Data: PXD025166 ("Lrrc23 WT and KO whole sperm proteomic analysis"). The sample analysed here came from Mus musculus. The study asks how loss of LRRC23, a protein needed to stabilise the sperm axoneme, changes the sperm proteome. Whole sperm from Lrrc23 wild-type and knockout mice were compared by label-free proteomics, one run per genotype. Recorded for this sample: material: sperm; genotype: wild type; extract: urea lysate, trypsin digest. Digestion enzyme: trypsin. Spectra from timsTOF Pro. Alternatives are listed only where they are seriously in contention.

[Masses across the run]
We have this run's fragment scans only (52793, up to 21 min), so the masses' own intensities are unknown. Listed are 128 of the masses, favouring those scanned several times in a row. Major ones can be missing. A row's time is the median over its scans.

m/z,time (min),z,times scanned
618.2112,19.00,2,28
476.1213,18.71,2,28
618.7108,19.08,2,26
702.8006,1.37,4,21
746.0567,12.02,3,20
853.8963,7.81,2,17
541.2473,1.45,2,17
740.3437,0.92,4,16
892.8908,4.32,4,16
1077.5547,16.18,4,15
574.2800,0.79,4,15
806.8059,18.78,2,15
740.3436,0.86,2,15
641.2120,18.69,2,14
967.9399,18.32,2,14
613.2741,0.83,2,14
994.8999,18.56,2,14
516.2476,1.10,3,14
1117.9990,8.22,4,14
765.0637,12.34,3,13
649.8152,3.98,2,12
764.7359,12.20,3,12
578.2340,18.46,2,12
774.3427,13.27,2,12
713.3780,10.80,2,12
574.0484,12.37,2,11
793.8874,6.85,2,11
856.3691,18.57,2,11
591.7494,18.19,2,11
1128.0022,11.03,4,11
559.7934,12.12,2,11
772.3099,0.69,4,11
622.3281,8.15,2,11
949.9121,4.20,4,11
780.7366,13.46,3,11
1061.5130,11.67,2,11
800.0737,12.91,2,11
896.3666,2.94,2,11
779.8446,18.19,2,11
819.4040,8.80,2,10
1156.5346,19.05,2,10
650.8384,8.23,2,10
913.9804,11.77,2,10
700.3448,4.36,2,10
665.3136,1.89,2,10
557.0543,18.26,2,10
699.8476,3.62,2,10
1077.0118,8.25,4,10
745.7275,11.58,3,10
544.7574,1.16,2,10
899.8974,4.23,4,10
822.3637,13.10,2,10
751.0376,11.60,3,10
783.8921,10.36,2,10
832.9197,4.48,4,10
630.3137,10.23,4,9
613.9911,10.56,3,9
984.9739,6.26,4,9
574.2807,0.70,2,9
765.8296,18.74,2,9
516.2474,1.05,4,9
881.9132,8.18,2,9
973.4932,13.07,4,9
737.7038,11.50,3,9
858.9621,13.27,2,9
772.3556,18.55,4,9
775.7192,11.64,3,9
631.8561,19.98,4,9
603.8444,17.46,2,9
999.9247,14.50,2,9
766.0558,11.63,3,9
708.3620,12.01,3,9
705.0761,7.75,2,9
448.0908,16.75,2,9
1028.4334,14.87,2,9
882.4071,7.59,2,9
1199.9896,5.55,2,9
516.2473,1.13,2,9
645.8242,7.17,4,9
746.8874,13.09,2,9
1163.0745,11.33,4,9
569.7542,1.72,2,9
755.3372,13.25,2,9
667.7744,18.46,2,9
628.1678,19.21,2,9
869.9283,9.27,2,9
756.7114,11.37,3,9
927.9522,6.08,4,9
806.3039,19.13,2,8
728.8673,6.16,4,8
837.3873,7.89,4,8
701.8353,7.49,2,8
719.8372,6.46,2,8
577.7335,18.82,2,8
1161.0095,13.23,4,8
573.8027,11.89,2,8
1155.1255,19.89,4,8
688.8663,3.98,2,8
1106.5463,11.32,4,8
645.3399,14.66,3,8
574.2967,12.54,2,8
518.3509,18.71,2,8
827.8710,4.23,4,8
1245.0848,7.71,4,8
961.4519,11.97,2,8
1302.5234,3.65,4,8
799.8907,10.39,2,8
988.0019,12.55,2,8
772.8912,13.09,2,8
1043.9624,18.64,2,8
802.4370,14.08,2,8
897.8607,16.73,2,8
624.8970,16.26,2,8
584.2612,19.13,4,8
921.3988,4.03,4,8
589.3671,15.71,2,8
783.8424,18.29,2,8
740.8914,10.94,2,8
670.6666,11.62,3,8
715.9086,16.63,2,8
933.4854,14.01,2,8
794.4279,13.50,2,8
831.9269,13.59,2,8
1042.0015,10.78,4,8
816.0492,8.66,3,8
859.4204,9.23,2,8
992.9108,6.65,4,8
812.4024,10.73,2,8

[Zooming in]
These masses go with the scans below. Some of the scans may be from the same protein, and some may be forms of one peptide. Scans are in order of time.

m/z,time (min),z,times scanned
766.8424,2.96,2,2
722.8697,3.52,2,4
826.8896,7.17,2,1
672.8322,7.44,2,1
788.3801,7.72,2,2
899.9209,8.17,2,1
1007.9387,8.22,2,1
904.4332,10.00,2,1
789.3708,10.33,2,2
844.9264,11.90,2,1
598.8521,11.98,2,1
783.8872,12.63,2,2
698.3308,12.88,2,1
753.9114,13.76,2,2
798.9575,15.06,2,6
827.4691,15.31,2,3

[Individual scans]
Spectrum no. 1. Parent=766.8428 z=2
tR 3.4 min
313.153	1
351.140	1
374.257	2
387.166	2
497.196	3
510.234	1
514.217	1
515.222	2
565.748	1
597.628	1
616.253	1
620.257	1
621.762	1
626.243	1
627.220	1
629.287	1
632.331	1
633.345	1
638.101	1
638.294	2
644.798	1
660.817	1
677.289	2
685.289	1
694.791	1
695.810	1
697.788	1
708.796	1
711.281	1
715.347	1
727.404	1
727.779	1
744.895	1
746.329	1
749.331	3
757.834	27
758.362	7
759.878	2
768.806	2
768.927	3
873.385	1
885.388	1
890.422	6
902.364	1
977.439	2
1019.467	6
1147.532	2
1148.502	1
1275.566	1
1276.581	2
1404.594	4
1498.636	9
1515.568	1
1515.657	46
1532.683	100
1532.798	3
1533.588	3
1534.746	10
Peptide call: QEQQEEEEEARK
Confidence: fairly confident, 90%
Other contenders: none found
Fragment ions:
- 374.26: y3
- 497.20: b4-17
- 510.23: y8^2
- 514.22: b4
- 565.75: y9-17^2
- 626.24: b5-17
- 629.29: y10-18^2
- 632.33: y5
- 638.29: y10^2
- 685.29: b11-17^2
- 757.83: precursor-18^2
- 873.39: y7-17
- 890.42: y7
- 1019.47: y8
- 1147.53: y9
- 1275.57: y10
- 1276.58: y10 M+1
- 1532.68: precursor

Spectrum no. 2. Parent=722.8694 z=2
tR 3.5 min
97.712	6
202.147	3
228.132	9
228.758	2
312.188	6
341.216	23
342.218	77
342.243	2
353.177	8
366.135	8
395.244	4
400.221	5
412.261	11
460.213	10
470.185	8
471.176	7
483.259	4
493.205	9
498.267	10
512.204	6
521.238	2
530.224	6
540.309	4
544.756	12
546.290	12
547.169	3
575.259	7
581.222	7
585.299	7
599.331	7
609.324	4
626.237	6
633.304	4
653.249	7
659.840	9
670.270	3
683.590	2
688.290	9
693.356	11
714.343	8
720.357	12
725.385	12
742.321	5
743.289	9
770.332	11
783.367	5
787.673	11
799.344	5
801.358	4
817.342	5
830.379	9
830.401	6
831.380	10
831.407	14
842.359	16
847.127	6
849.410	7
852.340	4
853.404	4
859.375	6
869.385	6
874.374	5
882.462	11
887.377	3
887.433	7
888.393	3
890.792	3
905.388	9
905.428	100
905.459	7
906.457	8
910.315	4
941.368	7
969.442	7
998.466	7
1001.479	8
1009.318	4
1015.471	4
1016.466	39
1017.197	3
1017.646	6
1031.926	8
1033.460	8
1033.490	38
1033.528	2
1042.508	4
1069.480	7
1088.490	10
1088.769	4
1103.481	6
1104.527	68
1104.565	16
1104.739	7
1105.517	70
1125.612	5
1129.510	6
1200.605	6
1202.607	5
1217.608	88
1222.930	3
Peptide call: (+57.02)-AVLAQGQSSEQAAK
Confidence: doubtful, 35%
Other contenders: none found
Fragment ions:
- 228.13: b2
- 341.22: b3
- 400.22: y4-17
- 412.26: b4
- 540.31: b5
- 546.29: y5
- 720.36: y7
- 725.39: b7
- 830.40: y8-18
- 831.38: y8-17
- 887.43: y9-18
- 888.39: y9-17
- 905.43: y9
- 1015.47: y10-18
- 1016.47: y10-17
- 1033.49: y10
- 1104.53: y11
- 1200.61: y12-17
- 1217.61: y12

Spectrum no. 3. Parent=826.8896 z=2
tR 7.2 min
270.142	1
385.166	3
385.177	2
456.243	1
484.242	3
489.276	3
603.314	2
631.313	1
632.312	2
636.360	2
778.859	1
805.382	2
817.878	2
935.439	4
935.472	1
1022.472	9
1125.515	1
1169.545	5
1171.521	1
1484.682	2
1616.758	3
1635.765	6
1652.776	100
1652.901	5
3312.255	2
Peptide call: PATDVFSSTEEGEKR
Confidence: confident, 99%
Other contenders: none found
Fragment ions:
- 270.14: b3
- 385.18: b4
- 456.24: a5
- 484.24: b5
- 489.28: y4
- 603.31: a6
- 631.31: b6
- 805.38: b8
- 817.88: precursor-18^2
- 935.44: y8
- 1022.47: y9
- 1169.55: y10
- 1484.68: y13
- 1652.78: precursor

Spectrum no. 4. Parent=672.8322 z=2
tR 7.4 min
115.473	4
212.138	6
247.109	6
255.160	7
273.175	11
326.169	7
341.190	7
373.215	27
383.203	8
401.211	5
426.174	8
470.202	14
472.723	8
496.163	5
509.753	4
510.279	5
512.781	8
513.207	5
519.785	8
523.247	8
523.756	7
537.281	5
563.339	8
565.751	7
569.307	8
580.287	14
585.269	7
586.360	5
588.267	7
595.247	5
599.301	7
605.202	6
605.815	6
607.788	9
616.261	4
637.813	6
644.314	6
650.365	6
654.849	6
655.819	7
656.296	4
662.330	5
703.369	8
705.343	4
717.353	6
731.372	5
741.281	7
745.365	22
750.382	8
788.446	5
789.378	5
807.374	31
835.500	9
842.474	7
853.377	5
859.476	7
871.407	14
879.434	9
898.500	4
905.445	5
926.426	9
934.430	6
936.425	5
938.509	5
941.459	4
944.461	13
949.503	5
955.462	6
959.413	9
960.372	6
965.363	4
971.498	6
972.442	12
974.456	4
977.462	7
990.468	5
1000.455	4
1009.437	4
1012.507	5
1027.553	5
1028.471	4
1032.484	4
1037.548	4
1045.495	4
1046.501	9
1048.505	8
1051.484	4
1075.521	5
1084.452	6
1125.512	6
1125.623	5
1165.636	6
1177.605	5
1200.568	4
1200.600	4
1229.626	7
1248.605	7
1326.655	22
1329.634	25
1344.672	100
Peptide call: WLTHGEFTPEK
Confidence: fairly confident, 90%
Other contenders: none found
Fragment ions:
- 373.22: y3
- 383.20: b3-18
- 401.21: b3
- 472.72: y8^2
- 523.25: y9^2
- 789.38: y7-18
- 807.37: y7
- 853.38: b7-18
- 871.41: b7
- 926.43: y8-18
- 944.46: y8
- 972.44: b8
- 1028.47: y9-17
- 1045.50: y9
- 1051.48: b9-18

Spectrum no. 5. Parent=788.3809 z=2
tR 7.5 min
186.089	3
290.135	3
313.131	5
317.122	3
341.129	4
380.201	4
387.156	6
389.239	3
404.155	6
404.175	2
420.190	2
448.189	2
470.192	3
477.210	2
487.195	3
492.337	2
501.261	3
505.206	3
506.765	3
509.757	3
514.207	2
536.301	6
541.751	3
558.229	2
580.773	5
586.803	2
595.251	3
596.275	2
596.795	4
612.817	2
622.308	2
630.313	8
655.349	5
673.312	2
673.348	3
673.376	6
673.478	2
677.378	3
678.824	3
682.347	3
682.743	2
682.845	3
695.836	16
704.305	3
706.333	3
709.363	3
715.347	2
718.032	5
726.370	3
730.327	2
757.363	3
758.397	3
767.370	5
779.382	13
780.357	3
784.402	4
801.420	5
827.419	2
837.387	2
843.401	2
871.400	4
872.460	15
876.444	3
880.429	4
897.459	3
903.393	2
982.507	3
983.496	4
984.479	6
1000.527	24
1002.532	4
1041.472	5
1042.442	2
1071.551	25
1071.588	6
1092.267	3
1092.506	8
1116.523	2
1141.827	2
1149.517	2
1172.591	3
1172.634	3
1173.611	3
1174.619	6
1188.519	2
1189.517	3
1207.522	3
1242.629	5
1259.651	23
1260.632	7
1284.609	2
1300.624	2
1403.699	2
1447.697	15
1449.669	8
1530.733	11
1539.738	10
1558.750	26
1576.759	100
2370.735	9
Peptide call: (+57.02)-AGMSTAQAQHFLEK
Confidence: fairly confident, 85%
Other contenders: none found
Fragment ions:
- 186.09: b2
- 317.12: b3
- 389.24: y3
- 404.16: b4
- 477.21: a5
- 487.20: b5-18
- 505.21: b5
- 536.30: y4
- 558.23: b6-18
- 586.80: y10^2
- 630.31: y11^2
- 655.35: y5-18
- 673.38: y5
- 695.84: y12^2
- 704.31: b7
- 706.33: b13-18^2
- 715.35: y13-18^2
- 779.38: precursor-18^2
- 784.40: y6-17
- 801.42: y6
- 872.46: y7
- 903.39: b9
- 982.51: y8-18
- 983.50: y8-17
- 1000.53: y8
- 1071.55: y9
- 1172.59: y10
- 1242.63: y11-17
- 1259.65: y11
- 1300.62: b12
- 1447.70: y13

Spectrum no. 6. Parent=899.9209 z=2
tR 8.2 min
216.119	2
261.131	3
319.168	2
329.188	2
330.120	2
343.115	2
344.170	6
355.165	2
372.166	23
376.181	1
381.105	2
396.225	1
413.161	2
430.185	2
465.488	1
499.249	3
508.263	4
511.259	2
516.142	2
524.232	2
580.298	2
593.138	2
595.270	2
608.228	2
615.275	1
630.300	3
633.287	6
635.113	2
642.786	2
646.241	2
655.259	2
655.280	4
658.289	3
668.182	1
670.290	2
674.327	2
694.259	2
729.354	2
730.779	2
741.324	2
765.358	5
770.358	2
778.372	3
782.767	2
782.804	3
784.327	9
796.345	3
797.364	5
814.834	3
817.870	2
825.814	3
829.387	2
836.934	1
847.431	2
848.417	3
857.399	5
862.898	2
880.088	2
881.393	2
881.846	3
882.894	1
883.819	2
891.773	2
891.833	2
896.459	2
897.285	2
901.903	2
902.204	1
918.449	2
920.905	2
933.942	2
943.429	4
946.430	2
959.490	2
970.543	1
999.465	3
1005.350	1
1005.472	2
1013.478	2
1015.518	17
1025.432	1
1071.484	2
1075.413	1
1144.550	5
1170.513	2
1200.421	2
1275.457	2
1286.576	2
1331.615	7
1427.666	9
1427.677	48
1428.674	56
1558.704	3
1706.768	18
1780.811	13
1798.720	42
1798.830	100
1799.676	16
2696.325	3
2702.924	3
Peptide call: (+57.02)-WQPGEEPAGSVVQDSR
Confidence: tentative, 40%
Other contenders: none found
Fragment ions:
- 344.17: a2
- 372.17: b2
- 508.26: y10^2
- 655.28: b5
- 778.37: y15^2
- 784.33: b6
- 847.43: y8
- 1015.52: y10
- 1144.55: y11
- 1427.68: y14
- 1428.67: y14 M+1
- 1798.83: precursor

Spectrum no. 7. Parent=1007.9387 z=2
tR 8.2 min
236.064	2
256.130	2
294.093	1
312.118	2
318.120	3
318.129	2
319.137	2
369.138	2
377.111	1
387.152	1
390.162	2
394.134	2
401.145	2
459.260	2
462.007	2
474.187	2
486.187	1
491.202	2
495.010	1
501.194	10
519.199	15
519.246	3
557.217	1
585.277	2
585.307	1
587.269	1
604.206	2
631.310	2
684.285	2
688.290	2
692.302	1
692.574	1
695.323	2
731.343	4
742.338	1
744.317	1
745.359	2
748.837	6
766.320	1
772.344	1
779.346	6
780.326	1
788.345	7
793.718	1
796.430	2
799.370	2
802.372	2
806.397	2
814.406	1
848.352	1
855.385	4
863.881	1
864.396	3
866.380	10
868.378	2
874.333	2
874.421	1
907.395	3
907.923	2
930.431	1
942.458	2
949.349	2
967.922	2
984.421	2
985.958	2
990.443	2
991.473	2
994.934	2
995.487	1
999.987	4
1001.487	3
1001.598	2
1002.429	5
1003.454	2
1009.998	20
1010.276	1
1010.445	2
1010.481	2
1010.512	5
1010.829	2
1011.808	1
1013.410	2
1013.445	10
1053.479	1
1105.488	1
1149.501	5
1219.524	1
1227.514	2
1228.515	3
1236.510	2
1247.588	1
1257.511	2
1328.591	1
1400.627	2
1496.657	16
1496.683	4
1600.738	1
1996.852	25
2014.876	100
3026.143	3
Peptide call: (+57.02)-GSSETPATDVFSSTEEGEK
Confidence: leaning, 70%
Other contenders: none found
Fragment ions:
- 318.13: int SET
- 501.19: b5-18
- 519.20: b5
- 631.31: int PATDVF
- 692.30: y6
- 748.84: y14^2
- 779.35: y7
- 788.35: b8
- 799.37: y15^2
- 848.35: y8-18
- 855.39: y16-17^2
- 863.88: y16^2
- 866.38: y8
- 907.40: y17^2
- 984.42: b10-18
- 1002.43: b10
- 1013.45: y9
- 1149.50: b11
- 1227.51: y11
- 1228.52: y11 M+1
- 1328.59: y12
- 1496.68: y14
- 2014.88: precursor

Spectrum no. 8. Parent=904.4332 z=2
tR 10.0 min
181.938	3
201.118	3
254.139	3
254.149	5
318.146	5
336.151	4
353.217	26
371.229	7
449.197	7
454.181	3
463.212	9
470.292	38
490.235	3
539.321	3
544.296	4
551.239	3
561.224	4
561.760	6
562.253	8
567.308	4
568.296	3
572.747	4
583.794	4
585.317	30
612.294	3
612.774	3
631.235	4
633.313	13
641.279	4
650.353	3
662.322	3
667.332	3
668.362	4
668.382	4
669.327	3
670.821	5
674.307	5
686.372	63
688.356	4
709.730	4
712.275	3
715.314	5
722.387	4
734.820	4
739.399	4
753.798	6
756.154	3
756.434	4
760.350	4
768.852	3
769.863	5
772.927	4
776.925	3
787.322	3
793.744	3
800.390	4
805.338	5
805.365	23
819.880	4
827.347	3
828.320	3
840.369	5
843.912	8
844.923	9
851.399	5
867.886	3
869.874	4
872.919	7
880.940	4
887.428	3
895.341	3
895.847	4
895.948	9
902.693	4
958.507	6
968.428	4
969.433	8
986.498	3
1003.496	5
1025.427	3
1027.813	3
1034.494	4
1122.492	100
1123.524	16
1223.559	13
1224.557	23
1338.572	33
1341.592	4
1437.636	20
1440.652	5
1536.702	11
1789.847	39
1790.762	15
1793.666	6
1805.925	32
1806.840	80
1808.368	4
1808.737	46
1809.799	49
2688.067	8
Peptide call: (+57.02)-LTVVDTPGYGDAINC(+57.02)R
Confidence: leaning, 70%
Other contenders: none found
Fragment ions:
- 254.15: b2-18
- 318.15: int PGY
- 353.22: b3-18
- 371.23: b3
- 449.20: y3
- 470.29: b4
- 561.76: y10^2
- 567.31: b5-18
- 585.32: b5
- 633.31: y5
- 668.36: b6-18
- 686.37: b6
- 760.35: y14-17^2
- 768.85: y14^2
- 805.37: y7
- 968.43: y8
- 1003.50: b9
- 1025.43: y9
- 1122.49: y10
- 1223.56: y11
- 1338.57: y12
- 1437.64: y13
- 1536.70: y14

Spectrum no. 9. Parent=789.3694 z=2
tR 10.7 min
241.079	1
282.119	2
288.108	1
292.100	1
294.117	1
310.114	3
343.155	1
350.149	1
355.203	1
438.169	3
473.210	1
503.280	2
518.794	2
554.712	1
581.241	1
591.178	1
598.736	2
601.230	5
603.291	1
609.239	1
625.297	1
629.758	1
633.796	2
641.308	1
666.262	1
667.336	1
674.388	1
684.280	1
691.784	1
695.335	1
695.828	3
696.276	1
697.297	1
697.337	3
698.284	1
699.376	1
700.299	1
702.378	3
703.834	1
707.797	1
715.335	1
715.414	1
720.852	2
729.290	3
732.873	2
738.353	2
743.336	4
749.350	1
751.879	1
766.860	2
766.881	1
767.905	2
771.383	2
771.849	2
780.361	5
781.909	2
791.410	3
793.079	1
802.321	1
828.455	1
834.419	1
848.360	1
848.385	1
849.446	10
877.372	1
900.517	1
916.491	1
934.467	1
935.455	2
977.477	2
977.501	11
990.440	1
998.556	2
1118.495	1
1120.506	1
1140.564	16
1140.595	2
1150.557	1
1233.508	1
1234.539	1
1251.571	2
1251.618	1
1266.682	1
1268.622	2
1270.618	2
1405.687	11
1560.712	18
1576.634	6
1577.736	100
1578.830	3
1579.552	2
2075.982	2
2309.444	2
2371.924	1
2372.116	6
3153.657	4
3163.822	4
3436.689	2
Peptide call: D(+57.02)HQYQFLEDAVR
Confidence: tentative, 45%
Other contenders: (+57.02)-DHQYQFLEDAVR, doubtful, 35%; DH(+57.02)QYQFLEDAVR, doubtful, 10%
The site of the modification is ambiguous.
Fragment ions for the first candidate:
- 282.12: a2
- 292.10: b2-18
- 310.11: b2
- 438.17: b3
- 601.23: b4
- 702.38: y6
- 729.29: b5
- 780.36: precursor-18^2
- 849.45: y7
- 977.50: y8
- 1118.50: b8
- 1140.56: y9
- 1233.51: b9
- 1251.62: y10-17
- 1268.62: y10
- 1405.69: y11
- 1577.74: precursor

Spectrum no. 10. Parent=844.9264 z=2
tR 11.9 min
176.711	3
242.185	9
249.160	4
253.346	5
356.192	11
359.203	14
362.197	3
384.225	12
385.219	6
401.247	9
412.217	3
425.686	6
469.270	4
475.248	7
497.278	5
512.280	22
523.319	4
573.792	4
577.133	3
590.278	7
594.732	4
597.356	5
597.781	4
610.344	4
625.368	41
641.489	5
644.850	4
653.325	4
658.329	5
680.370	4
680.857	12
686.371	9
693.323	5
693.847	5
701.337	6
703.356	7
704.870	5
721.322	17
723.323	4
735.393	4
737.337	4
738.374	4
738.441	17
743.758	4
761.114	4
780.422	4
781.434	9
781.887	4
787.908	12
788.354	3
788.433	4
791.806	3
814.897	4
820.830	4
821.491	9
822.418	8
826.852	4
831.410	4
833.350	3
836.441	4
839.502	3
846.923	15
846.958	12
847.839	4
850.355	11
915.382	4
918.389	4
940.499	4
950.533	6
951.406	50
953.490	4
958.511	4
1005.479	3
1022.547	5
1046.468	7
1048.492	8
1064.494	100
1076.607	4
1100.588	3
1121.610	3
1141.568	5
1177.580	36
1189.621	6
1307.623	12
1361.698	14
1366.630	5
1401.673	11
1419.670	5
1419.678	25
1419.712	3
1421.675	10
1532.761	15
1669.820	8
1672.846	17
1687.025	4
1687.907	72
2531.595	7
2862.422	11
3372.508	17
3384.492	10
Peptide call: no peptide assigned

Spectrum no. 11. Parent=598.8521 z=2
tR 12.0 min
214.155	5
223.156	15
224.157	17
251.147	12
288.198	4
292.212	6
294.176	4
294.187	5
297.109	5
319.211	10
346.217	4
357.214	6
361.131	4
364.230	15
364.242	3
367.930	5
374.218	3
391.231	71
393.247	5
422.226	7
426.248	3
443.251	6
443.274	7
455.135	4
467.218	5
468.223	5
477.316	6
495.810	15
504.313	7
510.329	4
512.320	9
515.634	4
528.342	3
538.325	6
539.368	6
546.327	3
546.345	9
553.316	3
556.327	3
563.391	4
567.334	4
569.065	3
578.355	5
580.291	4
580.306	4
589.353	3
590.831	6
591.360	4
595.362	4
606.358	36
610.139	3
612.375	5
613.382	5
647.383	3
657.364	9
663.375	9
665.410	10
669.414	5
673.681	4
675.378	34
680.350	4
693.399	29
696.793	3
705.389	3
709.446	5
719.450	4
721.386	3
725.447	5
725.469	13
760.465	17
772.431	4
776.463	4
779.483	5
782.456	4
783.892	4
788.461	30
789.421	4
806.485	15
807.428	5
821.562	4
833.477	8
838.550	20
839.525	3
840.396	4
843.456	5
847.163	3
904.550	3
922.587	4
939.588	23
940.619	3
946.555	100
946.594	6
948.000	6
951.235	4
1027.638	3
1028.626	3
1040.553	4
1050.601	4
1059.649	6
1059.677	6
Peptide call: HILLESIPFK
Confidence: confident, 99%
Other contenders: none found
Fragment ions:
- 223.16: a2
- 251.15: b2
- 294.18: y2
- 346.22: b3-18
- 364.23: b3
- 391.23: y3
- 443.25: int LLES
- 477.32: b4
- 504.31: y4
- 591.36: y5
- 606.36: b5
- 675.38: b6-18
- 693.40: b6
- 788.46: b7-18
- 806.49: b7
- 833.48: y7
- 946.56: y8
- 1050.60: b9
- 1059.65: y9

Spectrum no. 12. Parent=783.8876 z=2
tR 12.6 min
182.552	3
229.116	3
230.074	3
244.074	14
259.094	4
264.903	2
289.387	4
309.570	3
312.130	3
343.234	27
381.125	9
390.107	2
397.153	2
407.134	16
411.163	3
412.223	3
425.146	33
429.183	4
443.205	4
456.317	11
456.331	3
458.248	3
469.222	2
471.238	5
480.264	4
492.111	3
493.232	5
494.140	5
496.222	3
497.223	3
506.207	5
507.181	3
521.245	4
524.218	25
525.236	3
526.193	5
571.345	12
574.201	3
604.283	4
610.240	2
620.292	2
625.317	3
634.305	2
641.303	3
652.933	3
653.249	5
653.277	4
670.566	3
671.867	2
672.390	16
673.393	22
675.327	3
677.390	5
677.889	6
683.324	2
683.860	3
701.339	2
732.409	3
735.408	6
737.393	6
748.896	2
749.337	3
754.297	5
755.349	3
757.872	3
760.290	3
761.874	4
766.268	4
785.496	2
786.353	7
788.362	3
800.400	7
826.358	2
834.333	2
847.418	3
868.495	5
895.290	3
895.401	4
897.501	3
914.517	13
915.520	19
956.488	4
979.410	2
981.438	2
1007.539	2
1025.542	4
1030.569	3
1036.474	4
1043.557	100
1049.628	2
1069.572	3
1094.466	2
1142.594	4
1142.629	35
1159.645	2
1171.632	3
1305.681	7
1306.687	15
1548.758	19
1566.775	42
Peptide call: C(+57.02)TYVEEITDLPVK
Confidence: confident, 99%
Other contenders: none found
Fragment ions:
- 229.12: int VE
- 244.07: b2-18
- 259.09: int EE
- 343.23: y3
- 397.15: a3
- 407.13: b3-18
- 425.15: b3
- 456.32: y4
- 496.22: a4
- 506.21: b4-18
- 524.22: b4
- 571.35: y5
- 653.25: b5
- 672.39: y6
- 897.50: y8-17
- 914.52: y8
- 1025.54: y9-18
- 1043.56: y9
- 1142.63: y10
- 1305.68: y11
- 1566.78: precursor

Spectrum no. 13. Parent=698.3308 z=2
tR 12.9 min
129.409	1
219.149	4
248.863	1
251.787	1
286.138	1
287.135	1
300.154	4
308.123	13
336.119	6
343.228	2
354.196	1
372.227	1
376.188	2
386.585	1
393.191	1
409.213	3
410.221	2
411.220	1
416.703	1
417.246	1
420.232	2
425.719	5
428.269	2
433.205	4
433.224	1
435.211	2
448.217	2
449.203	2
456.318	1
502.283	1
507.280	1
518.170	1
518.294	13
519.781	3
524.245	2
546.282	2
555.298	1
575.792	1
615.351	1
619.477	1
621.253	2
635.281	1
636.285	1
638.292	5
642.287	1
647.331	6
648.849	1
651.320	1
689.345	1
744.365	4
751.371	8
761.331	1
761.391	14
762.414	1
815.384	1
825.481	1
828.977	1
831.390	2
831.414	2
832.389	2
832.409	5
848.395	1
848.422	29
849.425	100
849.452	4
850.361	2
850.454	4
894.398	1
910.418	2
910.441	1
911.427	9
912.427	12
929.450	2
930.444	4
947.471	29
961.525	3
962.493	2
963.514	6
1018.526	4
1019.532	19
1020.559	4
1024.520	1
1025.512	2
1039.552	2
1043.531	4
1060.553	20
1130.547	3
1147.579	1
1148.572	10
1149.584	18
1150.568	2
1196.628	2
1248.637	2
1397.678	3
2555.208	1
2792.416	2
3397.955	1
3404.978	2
Peptide call: unknown

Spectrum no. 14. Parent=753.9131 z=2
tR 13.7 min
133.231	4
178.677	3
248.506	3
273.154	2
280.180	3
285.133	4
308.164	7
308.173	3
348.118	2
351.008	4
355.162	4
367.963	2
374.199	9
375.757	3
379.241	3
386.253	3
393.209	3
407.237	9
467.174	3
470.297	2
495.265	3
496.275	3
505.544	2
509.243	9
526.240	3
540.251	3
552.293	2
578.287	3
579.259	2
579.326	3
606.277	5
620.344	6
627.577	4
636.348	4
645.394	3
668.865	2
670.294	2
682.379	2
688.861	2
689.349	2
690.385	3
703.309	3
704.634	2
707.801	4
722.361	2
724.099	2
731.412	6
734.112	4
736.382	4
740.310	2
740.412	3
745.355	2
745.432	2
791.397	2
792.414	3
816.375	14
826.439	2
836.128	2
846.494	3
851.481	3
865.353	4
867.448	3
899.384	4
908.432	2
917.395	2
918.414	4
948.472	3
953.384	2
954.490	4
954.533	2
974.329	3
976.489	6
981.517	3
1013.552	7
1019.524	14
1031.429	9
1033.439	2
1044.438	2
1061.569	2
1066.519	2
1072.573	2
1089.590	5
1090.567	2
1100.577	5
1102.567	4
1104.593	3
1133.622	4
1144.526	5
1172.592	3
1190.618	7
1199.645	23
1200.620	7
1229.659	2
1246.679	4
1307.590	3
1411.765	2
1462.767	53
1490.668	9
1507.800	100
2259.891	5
Peptide call: (+57.02)-HLVSPEALDLLDK
Confidence: doubtful, 25%
Other contenders: none found
Fragment ions:
- 280.18: a2
- 308.17: b2
- 379.24: a3
- 407.24: b3
- 470.30: y4-18
- 791.40: b7
- 1013.55: y9
- 1019.52: b9
- 1100.58: y10
- 1199.65: y11

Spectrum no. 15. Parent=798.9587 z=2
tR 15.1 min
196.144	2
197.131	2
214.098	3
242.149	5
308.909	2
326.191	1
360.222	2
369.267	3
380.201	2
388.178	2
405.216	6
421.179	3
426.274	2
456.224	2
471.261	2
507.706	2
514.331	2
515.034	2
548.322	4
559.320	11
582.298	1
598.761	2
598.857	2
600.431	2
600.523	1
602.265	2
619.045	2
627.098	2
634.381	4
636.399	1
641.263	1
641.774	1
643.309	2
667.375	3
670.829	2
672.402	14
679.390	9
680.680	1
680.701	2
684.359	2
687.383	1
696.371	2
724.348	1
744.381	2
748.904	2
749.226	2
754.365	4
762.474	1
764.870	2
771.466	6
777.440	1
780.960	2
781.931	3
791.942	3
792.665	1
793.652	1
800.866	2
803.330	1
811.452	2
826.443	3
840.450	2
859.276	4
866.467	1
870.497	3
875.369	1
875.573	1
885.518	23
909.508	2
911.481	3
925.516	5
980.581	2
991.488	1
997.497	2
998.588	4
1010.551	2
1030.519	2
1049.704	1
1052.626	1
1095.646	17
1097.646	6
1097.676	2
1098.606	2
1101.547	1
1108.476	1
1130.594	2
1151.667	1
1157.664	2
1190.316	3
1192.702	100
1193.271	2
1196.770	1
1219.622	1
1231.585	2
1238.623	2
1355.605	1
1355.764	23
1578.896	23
Peptide call: QIYPPINVLPSLSR
Confidence: confident, 99%
Other contenders: none found
Fragment ions:
- 242.15: b2
- 405.22: b3
- 471.26: int IYPP
- 548.32: y10^2
- 559.32: y5
- 582.30: b5-17
- 672.40: y6
- 771.47: y7
- 826.44: b7
- 885.52: y8
- 925.52: b8
- 980.58: y9-18
- 998.59: y9
- 1095.65: y10
- 1192.70: y11
- 1355.76: y12

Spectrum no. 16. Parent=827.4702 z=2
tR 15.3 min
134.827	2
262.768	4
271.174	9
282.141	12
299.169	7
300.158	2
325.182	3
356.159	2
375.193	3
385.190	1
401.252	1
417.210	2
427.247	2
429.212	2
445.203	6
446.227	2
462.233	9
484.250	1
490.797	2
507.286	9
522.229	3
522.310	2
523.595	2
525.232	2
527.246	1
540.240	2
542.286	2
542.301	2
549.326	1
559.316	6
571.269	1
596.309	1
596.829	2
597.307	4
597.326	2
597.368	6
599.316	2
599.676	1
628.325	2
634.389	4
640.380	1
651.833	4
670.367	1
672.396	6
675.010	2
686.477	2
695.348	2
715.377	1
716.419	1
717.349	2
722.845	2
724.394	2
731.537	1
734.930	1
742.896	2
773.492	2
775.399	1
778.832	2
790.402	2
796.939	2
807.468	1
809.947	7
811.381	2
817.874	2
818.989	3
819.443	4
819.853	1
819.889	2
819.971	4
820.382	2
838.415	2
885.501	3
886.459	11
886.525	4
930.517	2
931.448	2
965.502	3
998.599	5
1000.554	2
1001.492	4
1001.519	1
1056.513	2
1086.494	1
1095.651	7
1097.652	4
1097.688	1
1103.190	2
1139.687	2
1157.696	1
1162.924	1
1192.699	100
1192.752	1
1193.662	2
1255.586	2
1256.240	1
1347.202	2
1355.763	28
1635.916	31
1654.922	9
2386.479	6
Compared with scan 15, this peptide measures about 57.02 Da heavier. The peaks in common include that scan's y5, y6, y8, y9, y10, y11 and y12. Shifted by that mass: scan 15's b2 to 299.17, b3 to 462.23.
Peptide call: (+57.02)-QIYPPINVLPSLSR
Confidence: fairly confident, 85%
Other contenders: none found
Fragment ions:
- 271.17: a2
- 282.14: b2-17
- 299.17: b2
- 445.20: b3-17
- 462.23: b3
- 490.80: y9-18^2
- 542.29: y5-17
- 559.32: y5
- 634.39: int PPINVL
- 672.40: y6
- 734.93: y13^2
- 885.50: y8
- 965.50: b8-17
- 998.60: y9
- 1095.65: y10
- 1192.70: y11
- 1355.76: y12

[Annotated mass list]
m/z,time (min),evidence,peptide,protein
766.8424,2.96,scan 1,QEQQEEEEEARK,Myh10
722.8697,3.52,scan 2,(+57.02)-AVLAQGQSSEQAAK (only a guess),"Hdac6, if the peptide is right"
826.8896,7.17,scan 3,PATDVFSSTEEGEKR,Psmd12
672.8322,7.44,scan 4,WLTHGEFTPEK,Akap14
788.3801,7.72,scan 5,(+57.02)-AGMSTAQAQHFLEK,Gstk1
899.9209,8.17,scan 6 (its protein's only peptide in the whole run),(+57.02)-WQPGEEPAGSVVQDSR (only a guess),"Uchl5, if the peptide is right (rests on one peptide)"
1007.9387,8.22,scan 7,(+57.02)-GSSETPATDVFSSTEEGEK (uncertain),"Psmd12, if the peptide is right"
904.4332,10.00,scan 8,(+57.02)-LTVVDTPGYGDAINC(+57.02)R (uncertain),"Septin2, if the peptide is right"
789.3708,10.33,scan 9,D(+57.02)HQYQFLEDAVR (site uncertain),Trim28
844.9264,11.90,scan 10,unknown,-
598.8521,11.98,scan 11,HILLESIPFK,Akap14
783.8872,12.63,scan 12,C(+57.02)TYVEEITDLPVK,Psmd12
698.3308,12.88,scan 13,unknown,-
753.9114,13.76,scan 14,(+57.02)-HLVSPEALDLLDK (only a guess),"Csnk2a2, if the peptide is right"
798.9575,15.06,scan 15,QIYPPINVLPSLSR,Atp6v1b2
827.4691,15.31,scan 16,(+57.02)-QIYPPINVLPSLSR,Atp6v1b2

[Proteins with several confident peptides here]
- Scans 3 and 12: 2 peptides of 26S proteasome non-ATPase regulatory subunit 12 (Psmd12, Q9D8W5). These scans cover residues 109-121 and 336-350 of its 456 residues. Scan 7 may belong here too.
- Scans 4 and 11: 2 peptides of A kinase (PRKA) anchor protein 14 (Akap14, Q3V0I7). These scans cover residues 408-418 and 525-534 of its 536 residues.